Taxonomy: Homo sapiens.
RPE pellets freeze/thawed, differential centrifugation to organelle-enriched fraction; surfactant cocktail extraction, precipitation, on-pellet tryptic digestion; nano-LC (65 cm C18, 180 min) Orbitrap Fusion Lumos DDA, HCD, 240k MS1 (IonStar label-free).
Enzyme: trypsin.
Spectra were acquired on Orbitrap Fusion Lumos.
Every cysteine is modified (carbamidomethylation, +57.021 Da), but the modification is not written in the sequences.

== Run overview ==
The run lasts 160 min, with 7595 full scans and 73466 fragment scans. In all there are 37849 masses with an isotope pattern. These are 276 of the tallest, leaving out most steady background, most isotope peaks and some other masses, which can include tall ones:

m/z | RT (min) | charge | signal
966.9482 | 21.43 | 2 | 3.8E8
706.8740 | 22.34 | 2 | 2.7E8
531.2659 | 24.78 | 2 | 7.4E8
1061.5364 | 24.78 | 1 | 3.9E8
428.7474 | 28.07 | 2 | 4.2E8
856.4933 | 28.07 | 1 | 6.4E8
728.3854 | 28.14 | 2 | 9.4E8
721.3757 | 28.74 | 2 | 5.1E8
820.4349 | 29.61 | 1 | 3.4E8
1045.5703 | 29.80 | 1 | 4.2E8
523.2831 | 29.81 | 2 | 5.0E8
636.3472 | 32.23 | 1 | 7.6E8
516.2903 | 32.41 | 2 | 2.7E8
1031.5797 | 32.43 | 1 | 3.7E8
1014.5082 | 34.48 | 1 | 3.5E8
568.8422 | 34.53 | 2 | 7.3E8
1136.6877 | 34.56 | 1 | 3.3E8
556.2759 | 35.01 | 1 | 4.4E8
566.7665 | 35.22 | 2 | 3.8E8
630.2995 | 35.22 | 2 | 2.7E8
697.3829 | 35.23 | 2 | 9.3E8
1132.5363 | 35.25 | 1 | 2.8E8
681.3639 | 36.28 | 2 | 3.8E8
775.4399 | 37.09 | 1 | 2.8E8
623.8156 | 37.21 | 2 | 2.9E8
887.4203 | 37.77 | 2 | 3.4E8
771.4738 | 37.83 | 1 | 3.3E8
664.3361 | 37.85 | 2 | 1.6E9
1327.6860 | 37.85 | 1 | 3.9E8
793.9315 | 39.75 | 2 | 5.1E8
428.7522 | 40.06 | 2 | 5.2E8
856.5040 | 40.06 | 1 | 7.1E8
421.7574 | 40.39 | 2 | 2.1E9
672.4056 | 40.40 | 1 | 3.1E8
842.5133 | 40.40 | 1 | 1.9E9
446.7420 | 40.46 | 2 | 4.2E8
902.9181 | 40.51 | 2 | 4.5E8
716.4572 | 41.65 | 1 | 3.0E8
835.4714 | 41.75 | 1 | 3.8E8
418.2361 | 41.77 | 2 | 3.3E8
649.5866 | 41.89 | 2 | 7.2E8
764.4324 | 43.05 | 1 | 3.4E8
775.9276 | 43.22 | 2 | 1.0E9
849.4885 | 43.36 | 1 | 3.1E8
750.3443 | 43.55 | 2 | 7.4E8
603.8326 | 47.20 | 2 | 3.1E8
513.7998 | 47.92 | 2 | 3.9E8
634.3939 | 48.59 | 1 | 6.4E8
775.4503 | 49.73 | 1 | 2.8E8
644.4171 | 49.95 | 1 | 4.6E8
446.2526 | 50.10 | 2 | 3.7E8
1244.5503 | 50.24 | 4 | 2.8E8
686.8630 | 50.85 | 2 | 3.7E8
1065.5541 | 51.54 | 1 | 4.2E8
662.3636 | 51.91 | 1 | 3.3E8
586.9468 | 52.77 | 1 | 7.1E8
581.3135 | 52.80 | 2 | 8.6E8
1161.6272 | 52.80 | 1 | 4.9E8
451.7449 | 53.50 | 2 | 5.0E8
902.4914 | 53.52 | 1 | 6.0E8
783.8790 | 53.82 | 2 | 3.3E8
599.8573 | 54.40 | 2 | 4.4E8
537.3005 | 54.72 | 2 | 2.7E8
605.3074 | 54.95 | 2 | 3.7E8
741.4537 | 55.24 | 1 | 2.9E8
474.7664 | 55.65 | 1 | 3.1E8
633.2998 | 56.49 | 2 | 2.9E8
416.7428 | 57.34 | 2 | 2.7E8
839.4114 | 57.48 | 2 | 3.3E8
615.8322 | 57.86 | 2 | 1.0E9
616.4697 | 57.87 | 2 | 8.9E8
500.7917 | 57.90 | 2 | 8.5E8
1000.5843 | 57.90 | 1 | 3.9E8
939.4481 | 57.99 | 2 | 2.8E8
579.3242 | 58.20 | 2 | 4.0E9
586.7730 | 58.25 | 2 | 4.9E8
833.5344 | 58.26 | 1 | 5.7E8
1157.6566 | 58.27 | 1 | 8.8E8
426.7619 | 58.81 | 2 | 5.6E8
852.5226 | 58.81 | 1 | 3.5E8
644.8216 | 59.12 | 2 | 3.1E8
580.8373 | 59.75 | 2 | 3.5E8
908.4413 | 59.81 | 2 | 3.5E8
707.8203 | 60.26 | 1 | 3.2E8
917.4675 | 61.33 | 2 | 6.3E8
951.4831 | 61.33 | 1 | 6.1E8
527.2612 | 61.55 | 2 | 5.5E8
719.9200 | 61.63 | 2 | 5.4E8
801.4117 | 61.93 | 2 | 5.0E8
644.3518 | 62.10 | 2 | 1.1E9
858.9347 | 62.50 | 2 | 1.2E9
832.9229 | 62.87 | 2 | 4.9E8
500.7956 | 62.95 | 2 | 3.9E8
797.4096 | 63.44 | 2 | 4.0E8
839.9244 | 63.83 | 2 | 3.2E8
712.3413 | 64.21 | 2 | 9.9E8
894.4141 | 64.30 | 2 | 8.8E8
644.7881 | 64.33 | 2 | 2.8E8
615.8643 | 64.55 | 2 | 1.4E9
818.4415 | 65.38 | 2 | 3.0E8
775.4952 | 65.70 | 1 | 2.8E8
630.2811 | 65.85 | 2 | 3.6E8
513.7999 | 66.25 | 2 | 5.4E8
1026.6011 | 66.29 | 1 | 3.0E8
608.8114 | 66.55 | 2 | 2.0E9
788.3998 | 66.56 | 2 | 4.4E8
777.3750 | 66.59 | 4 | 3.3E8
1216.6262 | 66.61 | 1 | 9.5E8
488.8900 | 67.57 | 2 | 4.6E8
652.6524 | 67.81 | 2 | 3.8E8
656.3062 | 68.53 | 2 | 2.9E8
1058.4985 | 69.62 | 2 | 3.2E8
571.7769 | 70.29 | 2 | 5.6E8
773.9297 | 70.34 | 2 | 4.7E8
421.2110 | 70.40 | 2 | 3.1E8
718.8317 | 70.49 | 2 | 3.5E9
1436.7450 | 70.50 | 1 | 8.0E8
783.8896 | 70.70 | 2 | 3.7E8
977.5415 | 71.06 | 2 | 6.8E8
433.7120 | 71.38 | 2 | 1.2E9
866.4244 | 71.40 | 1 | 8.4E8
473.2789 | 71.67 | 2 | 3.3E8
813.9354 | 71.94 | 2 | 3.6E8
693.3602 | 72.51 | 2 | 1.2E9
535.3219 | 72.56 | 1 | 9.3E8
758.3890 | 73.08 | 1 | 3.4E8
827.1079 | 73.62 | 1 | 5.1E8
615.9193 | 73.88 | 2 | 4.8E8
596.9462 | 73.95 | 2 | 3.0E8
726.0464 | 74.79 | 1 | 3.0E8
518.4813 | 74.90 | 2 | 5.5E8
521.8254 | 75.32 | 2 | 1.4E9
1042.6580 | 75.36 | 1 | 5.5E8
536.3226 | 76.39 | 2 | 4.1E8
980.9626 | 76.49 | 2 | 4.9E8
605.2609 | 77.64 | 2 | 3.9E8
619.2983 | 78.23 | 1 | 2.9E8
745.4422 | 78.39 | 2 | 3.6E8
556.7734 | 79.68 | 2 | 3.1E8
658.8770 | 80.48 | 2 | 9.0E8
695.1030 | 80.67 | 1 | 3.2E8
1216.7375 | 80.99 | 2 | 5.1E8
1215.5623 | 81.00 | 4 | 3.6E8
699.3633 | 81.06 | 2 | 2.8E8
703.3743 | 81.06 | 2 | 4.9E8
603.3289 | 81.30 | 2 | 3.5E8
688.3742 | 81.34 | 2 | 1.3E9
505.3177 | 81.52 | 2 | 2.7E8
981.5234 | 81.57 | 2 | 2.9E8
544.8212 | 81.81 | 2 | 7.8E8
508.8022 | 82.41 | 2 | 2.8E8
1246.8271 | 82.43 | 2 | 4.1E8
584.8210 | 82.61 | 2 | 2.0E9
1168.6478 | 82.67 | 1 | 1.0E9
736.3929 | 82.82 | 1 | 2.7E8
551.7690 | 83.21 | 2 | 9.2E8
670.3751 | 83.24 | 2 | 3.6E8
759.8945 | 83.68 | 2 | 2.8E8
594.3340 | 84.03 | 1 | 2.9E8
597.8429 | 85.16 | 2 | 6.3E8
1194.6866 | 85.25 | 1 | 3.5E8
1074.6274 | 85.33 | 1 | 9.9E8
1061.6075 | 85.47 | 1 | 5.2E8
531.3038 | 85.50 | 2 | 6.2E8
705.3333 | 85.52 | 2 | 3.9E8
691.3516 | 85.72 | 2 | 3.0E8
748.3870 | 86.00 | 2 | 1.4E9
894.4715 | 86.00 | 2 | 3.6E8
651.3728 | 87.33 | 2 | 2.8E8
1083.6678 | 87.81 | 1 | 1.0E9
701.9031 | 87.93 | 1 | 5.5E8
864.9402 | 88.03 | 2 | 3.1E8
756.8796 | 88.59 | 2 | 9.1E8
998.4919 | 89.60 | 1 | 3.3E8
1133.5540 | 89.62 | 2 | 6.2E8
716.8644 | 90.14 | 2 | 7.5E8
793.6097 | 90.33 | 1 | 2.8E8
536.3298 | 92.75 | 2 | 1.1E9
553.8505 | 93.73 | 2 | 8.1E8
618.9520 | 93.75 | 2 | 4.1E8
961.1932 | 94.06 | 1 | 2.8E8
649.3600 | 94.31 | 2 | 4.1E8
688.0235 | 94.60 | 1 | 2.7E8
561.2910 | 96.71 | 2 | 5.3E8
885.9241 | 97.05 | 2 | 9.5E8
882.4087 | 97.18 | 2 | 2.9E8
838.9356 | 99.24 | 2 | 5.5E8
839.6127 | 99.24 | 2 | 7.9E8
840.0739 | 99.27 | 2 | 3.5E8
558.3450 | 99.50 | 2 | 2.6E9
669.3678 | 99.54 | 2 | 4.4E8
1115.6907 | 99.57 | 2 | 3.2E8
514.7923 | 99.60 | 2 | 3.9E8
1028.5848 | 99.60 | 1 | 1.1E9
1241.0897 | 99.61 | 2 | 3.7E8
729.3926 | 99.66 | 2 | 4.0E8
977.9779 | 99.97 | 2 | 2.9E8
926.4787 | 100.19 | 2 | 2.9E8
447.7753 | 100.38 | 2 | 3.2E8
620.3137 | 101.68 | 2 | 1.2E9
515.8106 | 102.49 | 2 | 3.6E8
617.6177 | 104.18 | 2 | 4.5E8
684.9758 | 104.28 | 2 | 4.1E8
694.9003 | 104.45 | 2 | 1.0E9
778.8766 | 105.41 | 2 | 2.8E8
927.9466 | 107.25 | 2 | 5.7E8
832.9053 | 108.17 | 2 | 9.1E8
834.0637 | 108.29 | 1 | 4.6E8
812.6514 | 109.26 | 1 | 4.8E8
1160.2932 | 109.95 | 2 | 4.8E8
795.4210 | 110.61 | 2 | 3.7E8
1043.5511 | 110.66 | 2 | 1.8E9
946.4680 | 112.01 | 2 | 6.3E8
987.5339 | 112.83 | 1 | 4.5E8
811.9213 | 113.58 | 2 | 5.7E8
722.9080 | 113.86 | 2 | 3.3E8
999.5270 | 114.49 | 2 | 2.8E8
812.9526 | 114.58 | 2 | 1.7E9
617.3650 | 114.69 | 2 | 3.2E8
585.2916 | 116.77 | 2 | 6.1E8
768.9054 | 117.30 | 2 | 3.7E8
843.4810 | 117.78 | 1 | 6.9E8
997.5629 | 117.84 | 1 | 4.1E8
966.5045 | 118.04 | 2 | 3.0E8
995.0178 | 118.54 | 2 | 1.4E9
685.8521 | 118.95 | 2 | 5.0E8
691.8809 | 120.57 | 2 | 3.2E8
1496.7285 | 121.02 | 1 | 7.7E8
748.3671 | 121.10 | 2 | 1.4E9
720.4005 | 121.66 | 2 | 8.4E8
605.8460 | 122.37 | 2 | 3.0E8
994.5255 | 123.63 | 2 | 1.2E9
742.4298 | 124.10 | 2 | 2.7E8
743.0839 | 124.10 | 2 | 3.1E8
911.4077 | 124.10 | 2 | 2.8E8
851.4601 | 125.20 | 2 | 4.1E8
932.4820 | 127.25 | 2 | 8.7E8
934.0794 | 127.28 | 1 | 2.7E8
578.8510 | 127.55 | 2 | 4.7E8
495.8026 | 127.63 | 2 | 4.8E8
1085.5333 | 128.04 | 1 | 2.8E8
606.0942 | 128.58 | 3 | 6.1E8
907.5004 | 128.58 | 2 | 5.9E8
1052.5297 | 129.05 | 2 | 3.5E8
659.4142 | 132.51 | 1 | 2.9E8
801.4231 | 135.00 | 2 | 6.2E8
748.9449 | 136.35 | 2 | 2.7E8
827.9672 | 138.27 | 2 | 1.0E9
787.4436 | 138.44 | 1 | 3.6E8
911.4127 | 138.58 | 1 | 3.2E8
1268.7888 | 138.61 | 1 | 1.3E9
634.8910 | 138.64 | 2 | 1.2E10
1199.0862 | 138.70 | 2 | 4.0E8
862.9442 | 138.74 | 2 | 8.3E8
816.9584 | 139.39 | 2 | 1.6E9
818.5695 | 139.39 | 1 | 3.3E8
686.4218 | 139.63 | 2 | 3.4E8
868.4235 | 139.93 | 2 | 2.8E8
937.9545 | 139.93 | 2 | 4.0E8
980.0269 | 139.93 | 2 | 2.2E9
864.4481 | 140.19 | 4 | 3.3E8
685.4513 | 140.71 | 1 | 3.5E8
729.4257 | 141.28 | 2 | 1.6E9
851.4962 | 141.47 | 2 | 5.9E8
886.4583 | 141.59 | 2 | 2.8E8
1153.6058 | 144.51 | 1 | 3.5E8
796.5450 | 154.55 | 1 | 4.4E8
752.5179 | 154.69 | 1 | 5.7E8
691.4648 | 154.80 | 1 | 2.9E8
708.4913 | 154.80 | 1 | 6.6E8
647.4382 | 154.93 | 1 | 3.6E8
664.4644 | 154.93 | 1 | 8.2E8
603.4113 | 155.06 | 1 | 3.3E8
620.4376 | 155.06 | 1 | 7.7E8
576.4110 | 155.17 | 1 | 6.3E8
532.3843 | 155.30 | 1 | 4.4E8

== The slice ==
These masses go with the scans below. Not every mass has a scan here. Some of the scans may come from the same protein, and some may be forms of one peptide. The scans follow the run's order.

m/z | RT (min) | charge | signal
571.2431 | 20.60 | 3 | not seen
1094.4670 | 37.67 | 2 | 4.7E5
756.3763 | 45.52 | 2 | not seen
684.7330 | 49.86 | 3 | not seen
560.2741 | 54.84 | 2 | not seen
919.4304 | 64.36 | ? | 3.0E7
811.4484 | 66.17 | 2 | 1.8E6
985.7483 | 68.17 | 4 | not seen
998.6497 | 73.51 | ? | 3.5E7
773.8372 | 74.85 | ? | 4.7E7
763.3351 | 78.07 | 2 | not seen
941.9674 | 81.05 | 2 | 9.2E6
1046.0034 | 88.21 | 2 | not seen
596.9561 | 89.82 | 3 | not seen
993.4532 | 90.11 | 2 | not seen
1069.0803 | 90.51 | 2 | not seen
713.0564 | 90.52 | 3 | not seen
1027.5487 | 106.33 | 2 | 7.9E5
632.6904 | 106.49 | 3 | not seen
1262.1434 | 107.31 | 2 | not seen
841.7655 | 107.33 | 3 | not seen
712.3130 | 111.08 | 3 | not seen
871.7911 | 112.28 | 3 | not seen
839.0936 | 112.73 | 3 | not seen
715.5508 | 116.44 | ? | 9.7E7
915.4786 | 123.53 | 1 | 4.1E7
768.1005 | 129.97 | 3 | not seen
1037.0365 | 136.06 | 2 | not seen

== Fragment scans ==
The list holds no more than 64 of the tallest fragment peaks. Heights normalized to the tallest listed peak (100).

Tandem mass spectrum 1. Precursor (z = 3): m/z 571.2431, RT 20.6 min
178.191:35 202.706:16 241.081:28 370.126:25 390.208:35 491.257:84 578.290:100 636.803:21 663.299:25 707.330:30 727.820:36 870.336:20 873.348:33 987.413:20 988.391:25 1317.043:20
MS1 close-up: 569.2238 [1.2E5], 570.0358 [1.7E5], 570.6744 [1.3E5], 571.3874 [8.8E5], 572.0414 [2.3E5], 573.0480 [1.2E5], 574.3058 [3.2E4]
Peak labels:
mz,ion
241.081,b2-H2O
370.126,b3-H2O
390.208,y3
491.257,y4
578.290,y5
707.330,y6
873.348,b7-H2O
Sequences that fit:
* EEEMRDTNESTNTR | 90%
Source protein: Transmembrane emp24 domain-containing protein 10 (TMED10, P49755)

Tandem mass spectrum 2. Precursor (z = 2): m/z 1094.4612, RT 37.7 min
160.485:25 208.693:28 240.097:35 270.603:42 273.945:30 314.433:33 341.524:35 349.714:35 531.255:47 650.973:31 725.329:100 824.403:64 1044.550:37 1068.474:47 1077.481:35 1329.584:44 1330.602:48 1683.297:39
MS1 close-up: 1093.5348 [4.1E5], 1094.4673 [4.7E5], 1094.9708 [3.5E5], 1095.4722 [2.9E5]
Peak labels:
mz,ion
240.097,b2-H2O
531.255,y5
725.329,y7
824.403,y8
1068.474,y10
1329.584,y12
Sequences that fit:
* EQAGGDATENFEDVGHSTD(-18.01)AR | 20%
* EQAGGDATENFEDVGHST(-18.01)DAR | 10%
* EQAGGDATENFEDVGHS(-18.01)TDAR | 10%
Too few site-determining ions to place the modification firmly.
Source protein: Cytochrome b5 (CYB5A, P00167), if the peptide is right

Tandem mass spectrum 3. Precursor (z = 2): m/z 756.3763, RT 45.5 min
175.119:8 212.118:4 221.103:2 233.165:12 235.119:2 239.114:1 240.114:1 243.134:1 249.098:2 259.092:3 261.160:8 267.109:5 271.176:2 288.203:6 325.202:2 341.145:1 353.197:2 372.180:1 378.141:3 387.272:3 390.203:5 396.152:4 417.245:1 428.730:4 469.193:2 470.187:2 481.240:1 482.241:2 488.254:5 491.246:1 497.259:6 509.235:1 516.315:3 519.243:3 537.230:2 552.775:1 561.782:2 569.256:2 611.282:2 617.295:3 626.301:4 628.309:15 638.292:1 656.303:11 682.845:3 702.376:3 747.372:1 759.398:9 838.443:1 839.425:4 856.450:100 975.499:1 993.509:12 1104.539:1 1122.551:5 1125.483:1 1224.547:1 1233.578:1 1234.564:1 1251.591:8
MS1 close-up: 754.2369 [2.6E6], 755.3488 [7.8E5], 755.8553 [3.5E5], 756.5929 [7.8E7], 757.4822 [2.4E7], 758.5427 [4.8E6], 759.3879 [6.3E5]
Peak labels:
mz,ion
175.119,y1
233.165,a2
235.119,internal HP
239.114,internal EH-CO
243.134,internal LE
249.098,internal EH-H2O
259.092,internal EE
261.160,b2
267.109,internal EH
271.176,y2-NH3
288.203,y2
341.145,internal PGGE
378.141,internal EEH-H2O
387.272,y3
390.203,b3
396.152,internal EEH
428.730,y8²⁺
470.187,internal PGGEE
488.254,y9-H2O²⁺
491.246,a4
497.259,y9²⁺
509.235,internal LEEH
516.315,y4
519.243,b4
552.775,y10-H2O²⁺
561.782,y10²⁺
569.256,internal PGGEEV
617.295,y11-H2O²⁺
626.301,y11²⁺
628.309,a5
638.292,b5-H2O
656.303,b5
682.845,y12²⁺
702.376,y6
747.372,prec-H2O²⁺
759.398,y7
838.443,y8-H2O
839.425,y8-NH3
856.450,y8
975.499,y9-H2O
993.509,y9
1104.539,y10-H2O
1122.551,y10
1125.483,b10
1224.547,b11
1233.578,y11-H2O
1234.564,y11-NH3
1251.591,y11
Sequences that fit:
* FLEEHPGGEEVLR | 99%
Source protein: Cytochrome b5 (CYB5A, P00167)

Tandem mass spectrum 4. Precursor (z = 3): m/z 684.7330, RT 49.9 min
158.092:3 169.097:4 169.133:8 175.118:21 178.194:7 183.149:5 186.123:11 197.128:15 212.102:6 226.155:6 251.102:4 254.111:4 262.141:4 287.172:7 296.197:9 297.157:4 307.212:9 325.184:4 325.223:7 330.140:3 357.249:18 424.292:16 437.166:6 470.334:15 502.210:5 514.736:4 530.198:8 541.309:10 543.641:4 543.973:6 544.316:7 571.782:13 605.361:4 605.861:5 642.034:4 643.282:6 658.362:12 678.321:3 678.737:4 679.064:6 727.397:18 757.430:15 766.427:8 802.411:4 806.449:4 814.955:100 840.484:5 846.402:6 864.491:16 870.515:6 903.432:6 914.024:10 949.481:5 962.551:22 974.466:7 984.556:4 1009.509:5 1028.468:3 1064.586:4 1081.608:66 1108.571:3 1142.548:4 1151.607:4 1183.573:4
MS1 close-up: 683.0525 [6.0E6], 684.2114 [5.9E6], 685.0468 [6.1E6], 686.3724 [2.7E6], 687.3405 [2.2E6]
Peak labels:
mz,ion
158.092,y1-NH3
169.133,internal PV-CO
175.118,y1
197.128,internal PV
226.155,b2
296.197,internal PVV
307.212,b3-H2O
325.223,b3
424.292,b4
642.034,y17³⁺
678.737,prec-H2O³⁺
679.064,prec-NH3³⁺
757.430,y13-H2O²⁺
766.427,y13²⁺
806.449,y14-NH3²⁺
814.955,y14²⁺
864.491,y15²⁺
914.024,y16²⁺
962.551,y17²⁺
Sequences that fit:
* KPVVPGHVLVCPLRPVER | 90%
Source protein: Bis(5'-adenosyl)-triphosphatase (FHIT, P49789)

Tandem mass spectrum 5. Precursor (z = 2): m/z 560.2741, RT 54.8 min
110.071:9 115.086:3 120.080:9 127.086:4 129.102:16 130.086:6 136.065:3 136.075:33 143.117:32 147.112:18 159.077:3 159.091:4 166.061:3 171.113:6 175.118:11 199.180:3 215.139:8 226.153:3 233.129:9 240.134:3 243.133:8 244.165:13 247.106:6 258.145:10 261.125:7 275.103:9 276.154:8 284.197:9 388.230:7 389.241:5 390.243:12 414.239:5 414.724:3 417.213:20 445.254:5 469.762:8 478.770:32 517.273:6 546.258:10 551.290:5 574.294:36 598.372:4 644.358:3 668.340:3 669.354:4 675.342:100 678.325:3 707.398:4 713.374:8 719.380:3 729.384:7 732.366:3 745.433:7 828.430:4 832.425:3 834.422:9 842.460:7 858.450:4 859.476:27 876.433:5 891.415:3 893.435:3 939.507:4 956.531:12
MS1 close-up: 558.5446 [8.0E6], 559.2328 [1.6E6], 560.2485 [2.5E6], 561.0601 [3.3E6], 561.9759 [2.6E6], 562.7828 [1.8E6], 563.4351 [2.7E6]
Peak labels:
mz,ion
136.075,immonium Y
175.118,y1
247.106,a2
275.103,b2
388.230,y3
517.273,y4
546.258,b5
574.294,y5
675.342,y6
Sequences that fit:
* (-17.03)-QYGITGENVR | 99%
Source protein: CDK5 regulatory subunit-associated protein 3 (CDK5RAP3, Q96JB5)

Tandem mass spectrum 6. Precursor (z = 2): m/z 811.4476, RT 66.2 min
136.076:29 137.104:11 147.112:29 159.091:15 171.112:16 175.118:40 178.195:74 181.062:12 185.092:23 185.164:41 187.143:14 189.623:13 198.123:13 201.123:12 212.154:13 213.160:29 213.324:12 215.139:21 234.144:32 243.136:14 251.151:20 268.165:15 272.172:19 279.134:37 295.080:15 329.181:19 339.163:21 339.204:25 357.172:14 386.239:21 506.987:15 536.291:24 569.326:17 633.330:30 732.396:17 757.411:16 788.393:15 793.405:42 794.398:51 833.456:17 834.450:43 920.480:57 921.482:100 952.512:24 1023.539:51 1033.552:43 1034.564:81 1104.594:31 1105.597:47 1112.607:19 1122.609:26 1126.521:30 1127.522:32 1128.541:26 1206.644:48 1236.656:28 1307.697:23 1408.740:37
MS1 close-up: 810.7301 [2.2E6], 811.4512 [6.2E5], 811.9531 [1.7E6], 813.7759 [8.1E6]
Peak labels:
mz,ion
136.076,immonium Y
147.112,y1
198.123,b2-H2O
234.144,y2
329.181,internal SIQ
386.239,b4
757.411,b8
952.512,y8
1023.539,y9
1104.594,y10-H2O
1105.597,y10-NH3
1112.607,b11
1122.609,y10
1236.656,y11
Sequences that fit:
* KSAVNVASIQNYLSK | 99%
Source protein: NBAS subunit of NRZ tethering complex (NBAS, A2RRP1)

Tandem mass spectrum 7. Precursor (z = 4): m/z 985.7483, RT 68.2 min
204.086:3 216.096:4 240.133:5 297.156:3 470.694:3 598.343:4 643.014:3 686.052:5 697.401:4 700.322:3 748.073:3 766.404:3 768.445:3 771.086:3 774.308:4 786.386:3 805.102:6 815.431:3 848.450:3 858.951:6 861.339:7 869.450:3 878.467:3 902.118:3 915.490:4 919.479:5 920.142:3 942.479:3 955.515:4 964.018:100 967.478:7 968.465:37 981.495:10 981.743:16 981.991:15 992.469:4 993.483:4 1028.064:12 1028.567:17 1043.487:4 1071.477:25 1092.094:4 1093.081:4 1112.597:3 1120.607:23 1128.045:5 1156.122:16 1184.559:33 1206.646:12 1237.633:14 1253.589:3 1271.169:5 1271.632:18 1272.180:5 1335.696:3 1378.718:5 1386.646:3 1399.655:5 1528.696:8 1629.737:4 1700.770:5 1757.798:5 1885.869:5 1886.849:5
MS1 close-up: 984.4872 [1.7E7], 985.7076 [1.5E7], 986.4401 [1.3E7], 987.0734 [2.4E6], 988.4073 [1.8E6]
Peak labels:
mz,ion
216.096,internal SQ
470.694,b8-H2O²⁺
643.014,y18³⁺
700.322,b12²⁺
771.086,y22³⁺
774.308,b6
815.431,y15²⁺
858.951,y16²⁺
861.339,b7
915.490,y17²⁺
919.479,y26³⁺
942.479,y9
964.018,y18²⁺
981.495,prec-NH3⁴⁺
981.743,prec-NH3⁴⁺ isotope
981.991,prec-NH3⁴⁺ 2nd isotope
1028.064,y19²⁺
1028.567,y19²⁺ isotope
1043.487,a9
1071.477,b9
1092.094,y20²⁺
1120.607,y21²⁺
1156.122,y22²⁺
1184.559,b10
1206.646,y23²⁺
1237.633,y12
1253.589,b11-H2O
1271.169,y24²⁺
1378.718,y26²⁺
1399.655,b12
1528.696,b13
1629.737,b14
1700.770,b15
1757.798,b16
1885.869,b17
Sequences that fit:
* (+42.01)-MEEGERSPLLSQETAGQKPLSVHRPPTSGCLGPVPR | 90%
Source protein: Tetraspanin-10 (TSPAN10, Q9H1Z9)

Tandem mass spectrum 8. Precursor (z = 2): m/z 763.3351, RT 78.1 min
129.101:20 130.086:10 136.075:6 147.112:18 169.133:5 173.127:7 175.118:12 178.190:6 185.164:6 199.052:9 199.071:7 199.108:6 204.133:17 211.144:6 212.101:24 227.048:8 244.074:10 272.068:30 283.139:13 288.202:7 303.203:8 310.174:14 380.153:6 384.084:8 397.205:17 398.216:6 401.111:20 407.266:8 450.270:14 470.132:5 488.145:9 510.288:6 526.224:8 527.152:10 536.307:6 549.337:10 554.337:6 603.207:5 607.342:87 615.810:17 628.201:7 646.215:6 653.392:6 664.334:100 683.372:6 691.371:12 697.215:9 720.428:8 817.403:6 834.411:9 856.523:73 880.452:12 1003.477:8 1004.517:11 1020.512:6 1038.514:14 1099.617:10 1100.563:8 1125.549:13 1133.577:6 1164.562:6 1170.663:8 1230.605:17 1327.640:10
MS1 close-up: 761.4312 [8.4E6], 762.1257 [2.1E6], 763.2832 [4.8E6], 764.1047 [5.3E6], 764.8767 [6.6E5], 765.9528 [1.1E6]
Peak labels:
mz,ion
129.101,y1-H2O
130.086,y1-NH3
136.075,immonium Y
147.112,y1
244.074,a2
272.068,b2
310.174,y2
384.084,b3-NH3
397.205,y3
401.111,b3
470.132,b4-H2O
488.145,b4
510.288,y4
527.152,b5-H2O
607.342,y5
628.201,b6-H2O
646.215,b6
720.428,y6
880.452,y7
1020.512,y9-H2O
1038.514,y9
1125.549,y10
Sequences that fit:
* CQ(-17.03)ESGTCIPLSYK | 75%
Source protein: Sortilin-related receptor (SORL1, Q92673), if the peptide is right

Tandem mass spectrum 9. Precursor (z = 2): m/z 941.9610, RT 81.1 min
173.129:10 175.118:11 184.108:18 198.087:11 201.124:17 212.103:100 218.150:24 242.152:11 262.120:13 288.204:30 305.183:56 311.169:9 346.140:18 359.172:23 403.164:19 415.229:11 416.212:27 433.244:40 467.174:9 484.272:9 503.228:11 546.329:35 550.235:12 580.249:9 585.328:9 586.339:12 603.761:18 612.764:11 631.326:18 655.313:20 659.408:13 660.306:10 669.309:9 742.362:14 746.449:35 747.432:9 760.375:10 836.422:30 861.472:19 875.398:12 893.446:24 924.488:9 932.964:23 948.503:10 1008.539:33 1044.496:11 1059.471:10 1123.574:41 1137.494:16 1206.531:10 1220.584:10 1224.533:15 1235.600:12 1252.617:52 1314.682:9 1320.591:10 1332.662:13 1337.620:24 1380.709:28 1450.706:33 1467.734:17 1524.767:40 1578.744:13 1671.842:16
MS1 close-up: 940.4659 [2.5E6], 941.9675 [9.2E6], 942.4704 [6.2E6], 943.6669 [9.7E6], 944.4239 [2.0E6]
Peak labels:
mz,ion
184.108,a2
201.124,y2-NH3
212.103,b2
218.150,y2
242.152,internal LQ
262.120,internal NF
305.183,y3
359.172,b3
415.229,y4-H2O
416.212,y4-NH3
433.244,y4
503.228,b5
546.329,y5
603.761,b11-H2O²⁺
612.764,b11²⁺
631.326,b6
659.408,y6
660.306,b12-H2O²⁺
669.309,b12²⁺
742.362,b7-H2O
746.449,y7
760.375,b7
836.422,y15²⁺
861.472,y8
875.398,b8
893.446,y16²⁺
932.964,prec-H2O²⁺
1008.539,y9
1123.574,y10
1137.494,b10
1206.531,b11-H2O
1224.533,b11
1235.600,y11-NH3
1252.617,y11
1320.591,b12-NH3
1337.620,b12
1380.709,y12
1450.706,b13
1467.734,y13
1524.767,y14
1578.744,b14
1671.842,y15
Sequences that fit:
* PNFGSKEDFDSLLQSAK | 99%
Source protein: Amino acid transporter heavy chain SLC3A2 (SLC3A2, P08195)

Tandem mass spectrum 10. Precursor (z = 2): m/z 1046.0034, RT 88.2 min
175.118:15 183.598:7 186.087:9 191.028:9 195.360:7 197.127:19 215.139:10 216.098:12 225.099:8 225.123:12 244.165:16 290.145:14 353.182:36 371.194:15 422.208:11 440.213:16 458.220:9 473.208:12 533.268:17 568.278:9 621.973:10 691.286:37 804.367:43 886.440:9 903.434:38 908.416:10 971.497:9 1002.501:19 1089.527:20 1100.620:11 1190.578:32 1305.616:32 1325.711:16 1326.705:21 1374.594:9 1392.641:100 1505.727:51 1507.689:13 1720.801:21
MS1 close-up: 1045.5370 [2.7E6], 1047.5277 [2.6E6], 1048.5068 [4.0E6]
Peak labels:
mz,ion
175.118,y1
215.139,a2
216.098,internal QS
225.123,b2-H2O
353.182,b3-H2O
371.194,b3
440.213,b4-H2O
458.220,b4
473.208,y4
568.278,b5-H2O
691.286,y6
804.367,y7
903.434,y8
1002.501,y9
1089.527,b10
1190.578,y11
1305.616,y12
1392.641,y13
1505.727,y14
1720.801,y16
Sequences that fit:
* ELQSQISDTSVVLSMD(-18.01)NSR | 65%
* ELQSQISDTSVVLSMDNS(-18.01)R | 25%
Too few site-determining ions to place the modification firmly.
Source protein: Keratin, type II cytoskeletal 8 (KRT8, P05787) (or a close relative)

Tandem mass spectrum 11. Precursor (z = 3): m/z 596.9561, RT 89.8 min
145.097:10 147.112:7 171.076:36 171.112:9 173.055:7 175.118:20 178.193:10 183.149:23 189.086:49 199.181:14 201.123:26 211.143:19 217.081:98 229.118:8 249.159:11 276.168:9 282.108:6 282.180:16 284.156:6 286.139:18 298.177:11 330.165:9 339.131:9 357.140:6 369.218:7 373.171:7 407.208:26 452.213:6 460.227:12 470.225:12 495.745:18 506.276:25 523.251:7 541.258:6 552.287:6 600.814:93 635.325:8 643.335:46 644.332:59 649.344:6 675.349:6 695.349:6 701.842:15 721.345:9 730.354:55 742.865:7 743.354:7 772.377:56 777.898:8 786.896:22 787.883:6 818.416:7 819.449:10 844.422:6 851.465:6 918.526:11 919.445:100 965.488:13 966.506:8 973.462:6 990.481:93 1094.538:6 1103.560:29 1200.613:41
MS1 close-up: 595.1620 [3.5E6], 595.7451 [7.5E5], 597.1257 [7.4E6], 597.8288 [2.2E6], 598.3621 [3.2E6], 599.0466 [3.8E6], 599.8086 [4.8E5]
Peak labels:
mz,ion
171.112,internal LG
173.055,internal GD
175.118,y1
183.149,internal PL-CO
189.086,a2
201.123,internal DL-CO
211.143,internal PL
217.081,b2
229.118,internal DL
276.168,y2
282.180,internal PLA
286.139,internal DLG
298.177,internal SPL
330.165,b3
357.140,internal GDSP
373.171,internal LGDS
407.208,y3
460.227,y7²⁺
495.745,y8²⁺
506.276,y4
552.287,y9²⁺
600.814,y10²⁺
635.325,y11-H2O²⁺
643.335,y5
644.332,y11²⁺
695.349,internal PLAFEH
701.842,y12²⁺
721.345,y13-H2O²⁺
730.354,y13²⁺
772.377,y6
777.898,y14-H2O²⁺
786.896,y14²⁺
919.445,y7
973.462,y8-NH3
990.481,y8
1103.560,y9
1200.613,y10
Sequences that fit:
* TDLGDSPLAFEHVMTR | 99%
Source protein: Sortilin-related receptor (SORL1, Q92673)

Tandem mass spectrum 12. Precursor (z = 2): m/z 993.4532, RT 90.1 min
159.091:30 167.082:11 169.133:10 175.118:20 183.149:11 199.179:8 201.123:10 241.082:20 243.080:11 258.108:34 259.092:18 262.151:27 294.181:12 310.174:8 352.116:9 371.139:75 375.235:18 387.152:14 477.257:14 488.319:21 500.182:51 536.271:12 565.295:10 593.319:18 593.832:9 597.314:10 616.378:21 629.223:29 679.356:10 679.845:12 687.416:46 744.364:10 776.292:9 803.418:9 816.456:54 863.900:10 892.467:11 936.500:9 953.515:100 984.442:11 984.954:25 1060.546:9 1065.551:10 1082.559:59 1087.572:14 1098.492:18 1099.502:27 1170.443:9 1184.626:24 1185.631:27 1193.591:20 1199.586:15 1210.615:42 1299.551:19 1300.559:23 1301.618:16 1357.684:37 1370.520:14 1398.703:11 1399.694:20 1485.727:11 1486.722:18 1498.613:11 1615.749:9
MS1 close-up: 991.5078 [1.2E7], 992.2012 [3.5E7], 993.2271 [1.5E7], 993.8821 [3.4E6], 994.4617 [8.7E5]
Peak labels:
mz,ion
175.118,y1
201.123,internal LS
241.082,internal EE-H2O
243.080,b2
258.108,internal QE
259.092,internal EE
262.151,y2
371.139,b3
375.235,y3
387.152,internal QEE
477.257,y8²⁺
488.319,y4
500.182,b4
616.378,y5
629.223,b5
687.416,y6
776.292,b6
816.456,y7
863.900,y14-NH3²⁺
953.515,y8
984.442,prec-H2O²⁺
1082.559,y9
1170.443,b9
1193.591,y10-NH3
1210.615,y10
1357.684,y11
1370.520,b11
1486.722,y12
Sequences that fit:
* (-17.03)-QMQEEFQEHEAQLLSR | 99%
Source protein: Mitochondrial ubiquitin ligase activator of NFKB 1 (MUL1, Q969V5)

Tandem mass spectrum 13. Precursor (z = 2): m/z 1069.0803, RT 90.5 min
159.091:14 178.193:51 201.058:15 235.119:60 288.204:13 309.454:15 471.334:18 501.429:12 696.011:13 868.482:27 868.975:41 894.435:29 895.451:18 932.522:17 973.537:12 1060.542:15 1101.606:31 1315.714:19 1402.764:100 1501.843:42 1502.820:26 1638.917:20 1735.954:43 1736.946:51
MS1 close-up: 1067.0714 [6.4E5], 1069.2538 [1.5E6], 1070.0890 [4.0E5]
Peak labels:
mz,ion
159.091,immonium W
235.119,internal PH
288.204,y2
868.482,y15²⁺
932.522,y16²⁺
1101.606,y9
1402.764,y12
1501.843,y13
1638.917,y14
1735.954,y15
1736.946,y15 isotope
Sequences that fit:
* WSKPHVSTLSLHSLFELR | 90%
Source protein: Electrogenic sodium bicarbonate cotransporter 4 (SLC4A5, Q9BY07)

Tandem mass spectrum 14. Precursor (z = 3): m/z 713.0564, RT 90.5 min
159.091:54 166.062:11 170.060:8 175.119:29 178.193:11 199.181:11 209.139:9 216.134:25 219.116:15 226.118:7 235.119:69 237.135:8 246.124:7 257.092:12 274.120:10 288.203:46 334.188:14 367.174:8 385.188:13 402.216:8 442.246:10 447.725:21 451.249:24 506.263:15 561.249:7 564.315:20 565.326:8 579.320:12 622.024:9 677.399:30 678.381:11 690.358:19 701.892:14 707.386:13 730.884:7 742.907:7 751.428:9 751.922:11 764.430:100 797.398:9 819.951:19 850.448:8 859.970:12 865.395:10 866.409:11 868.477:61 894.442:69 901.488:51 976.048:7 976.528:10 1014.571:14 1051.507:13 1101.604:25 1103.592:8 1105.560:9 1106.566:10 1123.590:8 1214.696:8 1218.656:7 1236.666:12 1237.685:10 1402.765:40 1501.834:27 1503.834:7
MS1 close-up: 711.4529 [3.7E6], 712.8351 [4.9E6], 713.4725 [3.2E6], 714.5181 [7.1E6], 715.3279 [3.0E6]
Same neutral mass as scan 13, in a different charge state and at about the same time. The peaks in common include scan 13's y2, y9, y12, y13 and y15²⁺.
Peak labels:
mz,ion
159.091,immonium W
175.119,y1
209.139,internal HV-CO
216.134,internal SK
235.119,internal PH
237.135,internal HV
246.124,a2
274.120,b2
288.203,y2
334.188,internal PHV
385.188,b3-NH3
402.216,b3
442.246,y7-H2O²⁺
451.249,y7²⁺
564.315,y4
579.320,y15³⁺
622.024,y16³⁺
677.399,y5
701.892,y12²⁺
707.386,prec-NH3³⁺
730.884,b13²⁺
742.907,y13-NH3²⁺
751.428,y13²⁺
764.430,y6
819.951,y14²⁺
859.970,y15-NH3²⁺
868.477,y15²⁺
901.488,y7
976.048,y17²⁺
1014.571,y8
1101.604,y9
1106.566,b10-NH3
1123.590,b10
1214.696,y10
1218.656,b11-H2O
1236.666,b11
1402.765,y12
1501.834,y13
Sequences that fit:
* WSKPHVSTLSLHSLFELR | 99%
Source protein: Electrogenic sodium bicarbonate cotransporter 4 (SLC4A5, Q9BY07)

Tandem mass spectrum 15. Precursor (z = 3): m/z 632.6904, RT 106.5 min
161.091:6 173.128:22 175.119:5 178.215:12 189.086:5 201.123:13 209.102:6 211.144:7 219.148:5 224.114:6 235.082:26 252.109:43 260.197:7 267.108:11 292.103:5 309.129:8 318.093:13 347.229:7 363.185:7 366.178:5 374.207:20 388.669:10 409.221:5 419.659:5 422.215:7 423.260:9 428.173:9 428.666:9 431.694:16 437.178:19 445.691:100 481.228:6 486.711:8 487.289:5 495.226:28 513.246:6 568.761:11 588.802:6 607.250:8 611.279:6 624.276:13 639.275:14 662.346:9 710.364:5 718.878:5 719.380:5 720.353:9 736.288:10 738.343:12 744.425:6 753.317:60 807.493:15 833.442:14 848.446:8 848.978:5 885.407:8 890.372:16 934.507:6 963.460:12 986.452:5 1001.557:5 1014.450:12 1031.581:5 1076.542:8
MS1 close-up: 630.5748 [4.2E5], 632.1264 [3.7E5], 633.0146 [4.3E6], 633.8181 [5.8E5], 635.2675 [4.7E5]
Peak labels:
mz,ion
173.128,a2
201.123,b2
260.197,y2
347.229,y3
409.221,b4
588.802,b11²⁺
718.878,b13²⁺
719.380,b13²⁺ isotope
744.425,y13²⁺
807.493,y7
1031.581,y9
Sequences that fit:
* SLAHLETLSHSFILSLK | 90%
Source protein: NBAS subunit of NRZ tethering complex (NBAS, A2RRP1)
Probable second peptide in the scan: TSLDWWITDK, charge 2, m/z 632.81; its peaks: b2 189.086, y3 363.185, y5 662.346, y7 963.460, y8 1076.542

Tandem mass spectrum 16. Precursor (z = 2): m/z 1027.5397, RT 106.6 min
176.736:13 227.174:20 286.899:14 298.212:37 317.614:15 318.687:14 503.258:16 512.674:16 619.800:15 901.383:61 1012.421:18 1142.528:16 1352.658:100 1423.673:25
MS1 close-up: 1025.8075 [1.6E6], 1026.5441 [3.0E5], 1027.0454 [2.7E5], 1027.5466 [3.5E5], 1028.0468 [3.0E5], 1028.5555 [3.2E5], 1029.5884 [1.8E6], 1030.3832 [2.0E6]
Peak labels:
mz,ion
227.174,b2
298.212,b3
619.800,y11-NH3²⁺
901.383,y8
1012.421,y9-NH3
1142.528,y10
1352.658,y12
Sequences that fit:
* ILAVSFAPLIQPCHSESGK | 90%
Source protein: Protein-L-isoaspartate O-methyltransferase domain-containing protein 2 (PCMTD2, Q9NV79)

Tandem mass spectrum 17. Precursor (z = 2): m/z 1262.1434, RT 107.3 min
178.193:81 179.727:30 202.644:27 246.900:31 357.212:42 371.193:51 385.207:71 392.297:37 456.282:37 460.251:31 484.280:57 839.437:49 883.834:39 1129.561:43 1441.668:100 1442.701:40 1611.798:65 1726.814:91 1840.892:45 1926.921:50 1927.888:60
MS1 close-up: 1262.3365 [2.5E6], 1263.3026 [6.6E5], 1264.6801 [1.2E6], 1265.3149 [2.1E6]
Peak labels:
mz,ion
357.212,a4
371.193,internal GDVV
385.207,b4
456.282,a5
460.251,y4
484.280,b5
839.437,y7
1441.668,y13
1611.798,y15
1726.814,y16
1926.921,y18
Sequences that fit:
* IGDVVLSIDGINAQGMTHLEAQNK | 90%
Source protein: PDZ and LIM domain protein 5 (PDLIM5, Q96HC4)

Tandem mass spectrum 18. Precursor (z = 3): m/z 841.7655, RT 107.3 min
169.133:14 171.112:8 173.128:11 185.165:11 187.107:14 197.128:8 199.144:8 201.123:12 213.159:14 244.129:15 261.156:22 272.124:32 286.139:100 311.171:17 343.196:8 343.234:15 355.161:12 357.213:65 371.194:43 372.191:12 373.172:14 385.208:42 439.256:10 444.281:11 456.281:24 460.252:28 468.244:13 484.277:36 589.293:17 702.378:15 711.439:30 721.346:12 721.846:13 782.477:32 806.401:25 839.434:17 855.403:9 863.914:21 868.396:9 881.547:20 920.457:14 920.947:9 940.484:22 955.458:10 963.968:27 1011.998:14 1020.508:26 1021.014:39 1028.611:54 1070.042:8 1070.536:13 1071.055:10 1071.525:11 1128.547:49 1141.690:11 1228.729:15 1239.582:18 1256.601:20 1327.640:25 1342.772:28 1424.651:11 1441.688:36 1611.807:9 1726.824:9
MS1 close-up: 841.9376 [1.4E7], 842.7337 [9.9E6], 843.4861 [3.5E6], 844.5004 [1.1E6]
The same neutral mass as scan 17, at another charge and at about the same time. The peaks in common include scan 17's b4, b5, y4, y7, y13, y15 and y16.
Peak labels:
mz,ion
171.112,b2
173.128,internal LS-CO
185.165,internal VL-CO
199.144,internal VV
201.123,internal LS
213.159,internal VL
244.129,y2-NH3
261.156,y2
272.124,internal GDV
286.139,b3
357.213,a4
371.194,internal GDVV
372.191,y3-NH3
373.172,internal SIDG
385.208,b4
456.281,a5
460.252,y4
484.277,b5
589.293,y5
702.378,y6
721.346,y13²⁺
721.846,y13²⁺ isotope
806.401,y15²⁺
839.434,y7
855.403,y16-NH3²⁺
863.914,y16²⁺
920.457,y17²⁺
940.484,y8
955.458,y18-NH3²⁺
963.968,y18²⁺
1011.998,y19-NH3²⁺
1020.508,y19²⁺
1021.014,y19²⁺ isotope
1070.042,y20²⁺
1070.536,y20²⁺ isotope
1071.525,y9
1128.547,y10
1239.582,y11-NH3
1256.601,y11
1327.640,y12
1424.651,y13-NH3
1441.688,y13
1611.807,y15
1726.824,y16
Sequences that fit:
* IGDVVLSIDGINAQGMTHLEAQNK | 99%
Source protein: PDZ and LIM domain protein 5 (PDLIM5, Q96HC4)

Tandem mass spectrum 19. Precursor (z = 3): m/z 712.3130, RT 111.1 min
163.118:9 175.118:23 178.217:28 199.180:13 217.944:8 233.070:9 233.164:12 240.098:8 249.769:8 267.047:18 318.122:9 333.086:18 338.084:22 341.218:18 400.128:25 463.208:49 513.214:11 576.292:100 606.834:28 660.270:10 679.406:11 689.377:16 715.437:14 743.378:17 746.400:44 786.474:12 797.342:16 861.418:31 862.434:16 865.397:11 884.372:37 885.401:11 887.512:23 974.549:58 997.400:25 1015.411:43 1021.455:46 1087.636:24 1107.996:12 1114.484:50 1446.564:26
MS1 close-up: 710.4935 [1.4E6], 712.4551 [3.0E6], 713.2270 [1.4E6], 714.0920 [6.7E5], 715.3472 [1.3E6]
Peak labels:
mz,ion
175.118,y1
240.098,b2
318.122,y2-NH3
333.086,internal CDG
400.128,b3
463.208,y3
513.214,b4
576.292,y4
689.377,y5
746.400,y6
797.342,b6
861.418,y7
884.372,b7
997.400,b8-H2O
1015.411,b8
1021.455,y8
1114.484,b9
1446.564,b12
Sequences that fit:
* (-17.03)-QQCLFHSMVCDGIIQCR | 99%
Source protein: Sortilin-related receptor (SORL1, Q92673)

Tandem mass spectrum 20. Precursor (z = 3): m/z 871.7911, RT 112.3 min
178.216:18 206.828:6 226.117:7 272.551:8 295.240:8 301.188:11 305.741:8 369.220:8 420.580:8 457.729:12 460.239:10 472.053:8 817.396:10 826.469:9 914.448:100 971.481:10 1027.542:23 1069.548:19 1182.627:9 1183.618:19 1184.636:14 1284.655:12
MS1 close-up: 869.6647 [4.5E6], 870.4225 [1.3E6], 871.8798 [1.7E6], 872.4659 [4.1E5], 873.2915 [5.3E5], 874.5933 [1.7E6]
Peak labels:
mz,ion
369.220,y3
457.729,y8²⁺
460.239,b5
817.396,y7
914.448,y8
1027.542,y9
1069.548,b11
1182.627,b12
1183.618,y11
1284.655,y12
Sequences that fit:
* ASTSLKPPTADLFTGVLPNGYNPPR | 90%
Source protein: Lysosomal alpha-mannosidase (MAN2B1, O00754)

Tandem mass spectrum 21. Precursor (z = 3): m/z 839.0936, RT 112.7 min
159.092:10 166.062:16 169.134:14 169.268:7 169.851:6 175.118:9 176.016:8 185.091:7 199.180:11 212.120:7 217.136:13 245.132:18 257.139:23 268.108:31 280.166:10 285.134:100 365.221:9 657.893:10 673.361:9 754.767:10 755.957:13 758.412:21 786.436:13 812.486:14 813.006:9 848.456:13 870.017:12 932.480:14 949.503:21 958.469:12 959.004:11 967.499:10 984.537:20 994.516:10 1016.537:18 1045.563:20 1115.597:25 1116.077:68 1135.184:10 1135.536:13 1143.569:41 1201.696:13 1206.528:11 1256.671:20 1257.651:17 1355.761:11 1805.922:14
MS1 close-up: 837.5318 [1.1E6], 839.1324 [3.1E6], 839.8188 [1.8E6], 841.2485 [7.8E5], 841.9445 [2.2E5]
Peak labels:
mz,ion
185.091,internal PS
257.139,a2
285.134,b2
673.361,y6
786.436,y7
932.480,y8-NH3
949.503,y8
958.469,y17-H2O²⁺
967.499,y17²⁺
1116.077,y20²⁺
1143.569,y10
1256.671,y11
1355.761,y12
1805.922,y16
Sequences that fit:
* FHPSIQSFTDVIGHYISGERPK | 90%
Source protein: Mitochondrial ubiquitin ligase activator of NFKB 1 (MUL1, Q969V5)

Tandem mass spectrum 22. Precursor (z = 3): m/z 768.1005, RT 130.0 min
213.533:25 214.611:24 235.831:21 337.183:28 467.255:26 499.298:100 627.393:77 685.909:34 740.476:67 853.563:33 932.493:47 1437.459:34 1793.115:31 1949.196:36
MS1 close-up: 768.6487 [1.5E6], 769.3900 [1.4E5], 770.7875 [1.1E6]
Peak labels:
mz,ion
467.255,b4
499.298,y4
627.393,y5
685.909,y12²⁺
740.476,y6
853.563,y7
932.493,b8
Sequences that fit:
* (-17.03)-QELLQHSLPLGSYLLKPVQR | 90%
Source protein: Pleckstrin homology domain-containing family G member 3 (PLEKHG3, A1L390)

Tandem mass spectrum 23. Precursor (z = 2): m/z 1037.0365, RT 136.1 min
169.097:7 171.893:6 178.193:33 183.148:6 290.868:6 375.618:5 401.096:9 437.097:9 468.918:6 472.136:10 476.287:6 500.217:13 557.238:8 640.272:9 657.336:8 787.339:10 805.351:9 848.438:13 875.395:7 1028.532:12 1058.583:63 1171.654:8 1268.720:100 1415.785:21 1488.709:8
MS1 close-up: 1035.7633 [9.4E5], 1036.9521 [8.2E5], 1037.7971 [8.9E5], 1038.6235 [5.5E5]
Peak labels:
mz,ion
640.272,b7-H2O
787.339,b8-H2O
805.351,b8
1028.532,prec-NH3²⁺
1058.583,y9
1268.720,y11
1415.785,y12
Sequences that fit:
* SSGSNQPFPIKPLSESKNR | 60%
Source protein: Palmitoyltransferase ZDHHC20 (ZDHHC20, Q5W0Z9), if the peptide is right

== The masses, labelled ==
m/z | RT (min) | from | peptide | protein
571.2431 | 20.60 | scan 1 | EEEMRDTNESTNTR | TMED10
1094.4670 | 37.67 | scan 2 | EQAGGDATENFEDVGHSTD(-18.01)AR (only a guess) | CYB5A, if the peptide is right
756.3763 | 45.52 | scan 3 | FLEEHPGGEEVLR | CYB5A
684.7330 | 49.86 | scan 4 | KPVVPGHVLVCPLRPVER | FHIT
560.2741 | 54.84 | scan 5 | (-17.03)-QYGITGENVR | CDK5RAP3
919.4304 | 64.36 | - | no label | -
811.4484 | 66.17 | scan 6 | KSAVNVASIQNYLSK | NBAS
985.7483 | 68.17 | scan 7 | (+42.01)-MEEGERSPLLSQETAGQKPLSVHRPPTSGCLGPVPR | TSPAN10
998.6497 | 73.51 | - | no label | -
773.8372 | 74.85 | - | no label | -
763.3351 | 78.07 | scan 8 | CQ(-17.03)ESGTCIPLSYK (uncertain) | SORL1, if the peptide is right
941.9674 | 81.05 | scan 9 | PNFGSKEDFDSLLQSAK | SLC3A2
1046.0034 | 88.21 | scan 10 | ELQSQISDTSVVLSMD(-18.01)NSR (site uncertain) | KRT8 (or a close relative)
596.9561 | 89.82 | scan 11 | TDLGDSPLAFEHVMTR | SORL1
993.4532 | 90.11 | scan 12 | (-17.03)-QMQEEFQEHEAQLLSR | MUL1
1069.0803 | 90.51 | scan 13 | WSKPHVSTLSLHSLFELR | SLC4A5
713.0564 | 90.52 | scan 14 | WSKPHVSTLSLHSLFELR | SLC4A5
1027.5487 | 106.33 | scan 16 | ILAVSFAPLIQPCHSESGK | PCMTD2
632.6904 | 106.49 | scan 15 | SLAHLETLSHSFILSLK | NBAS
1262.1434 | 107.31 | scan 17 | IGDVVLSIDGINAQGMTHLEAQNK | PDLIM5
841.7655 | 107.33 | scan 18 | IGDVVLSIDGINAQGMTHLEAQNK | PDLIM5
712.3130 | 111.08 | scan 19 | (-17.03)-QQCLFHSMVCDGIIQCR | SORL1
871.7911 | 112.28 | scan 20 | ASTSLKPPTADLFTGVLPNGYNPPR | MAN2B1
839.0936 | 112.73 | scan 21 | FHPSIQSFTDVIGHYISGERPK | MUL1
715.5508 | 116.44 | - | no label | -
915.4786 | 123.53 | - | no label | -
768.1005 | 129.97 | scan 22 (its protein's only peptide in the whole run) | (-17.03)-QELLQHSLPLGSYLLKPVQR | PLEKHG3 (rests on one peptide)
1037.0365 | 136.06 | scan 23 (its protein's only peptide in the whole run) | SSGSNQPFPIKPLSESKNR (uncertain) | ZDHHC20, if the peptide is right (rests on one peptide)

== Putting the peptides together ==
- Scans 6 and 15: 2 peptides of NBAS subunit of NRZ tethering complex (NBAS, A2RRP1). These scans cover residues 563-577 and 1961-1977 of its 2371 residues.
- Scans 11 and 19: 2 peptides of Sortilin-related receptor (SORL1, Q92673). These scans cover residues 1287-1303 and 1824-1839 of its 2214 residues. Scan 8 may belong here too.
- Scans 12 and 21: 2 peptides of Mitochondrial ubiquitin ligase activator of NFKB 1 (MUL1, Q969V5). These scans cover residues 159-180 and 274-289 of its 352 residues.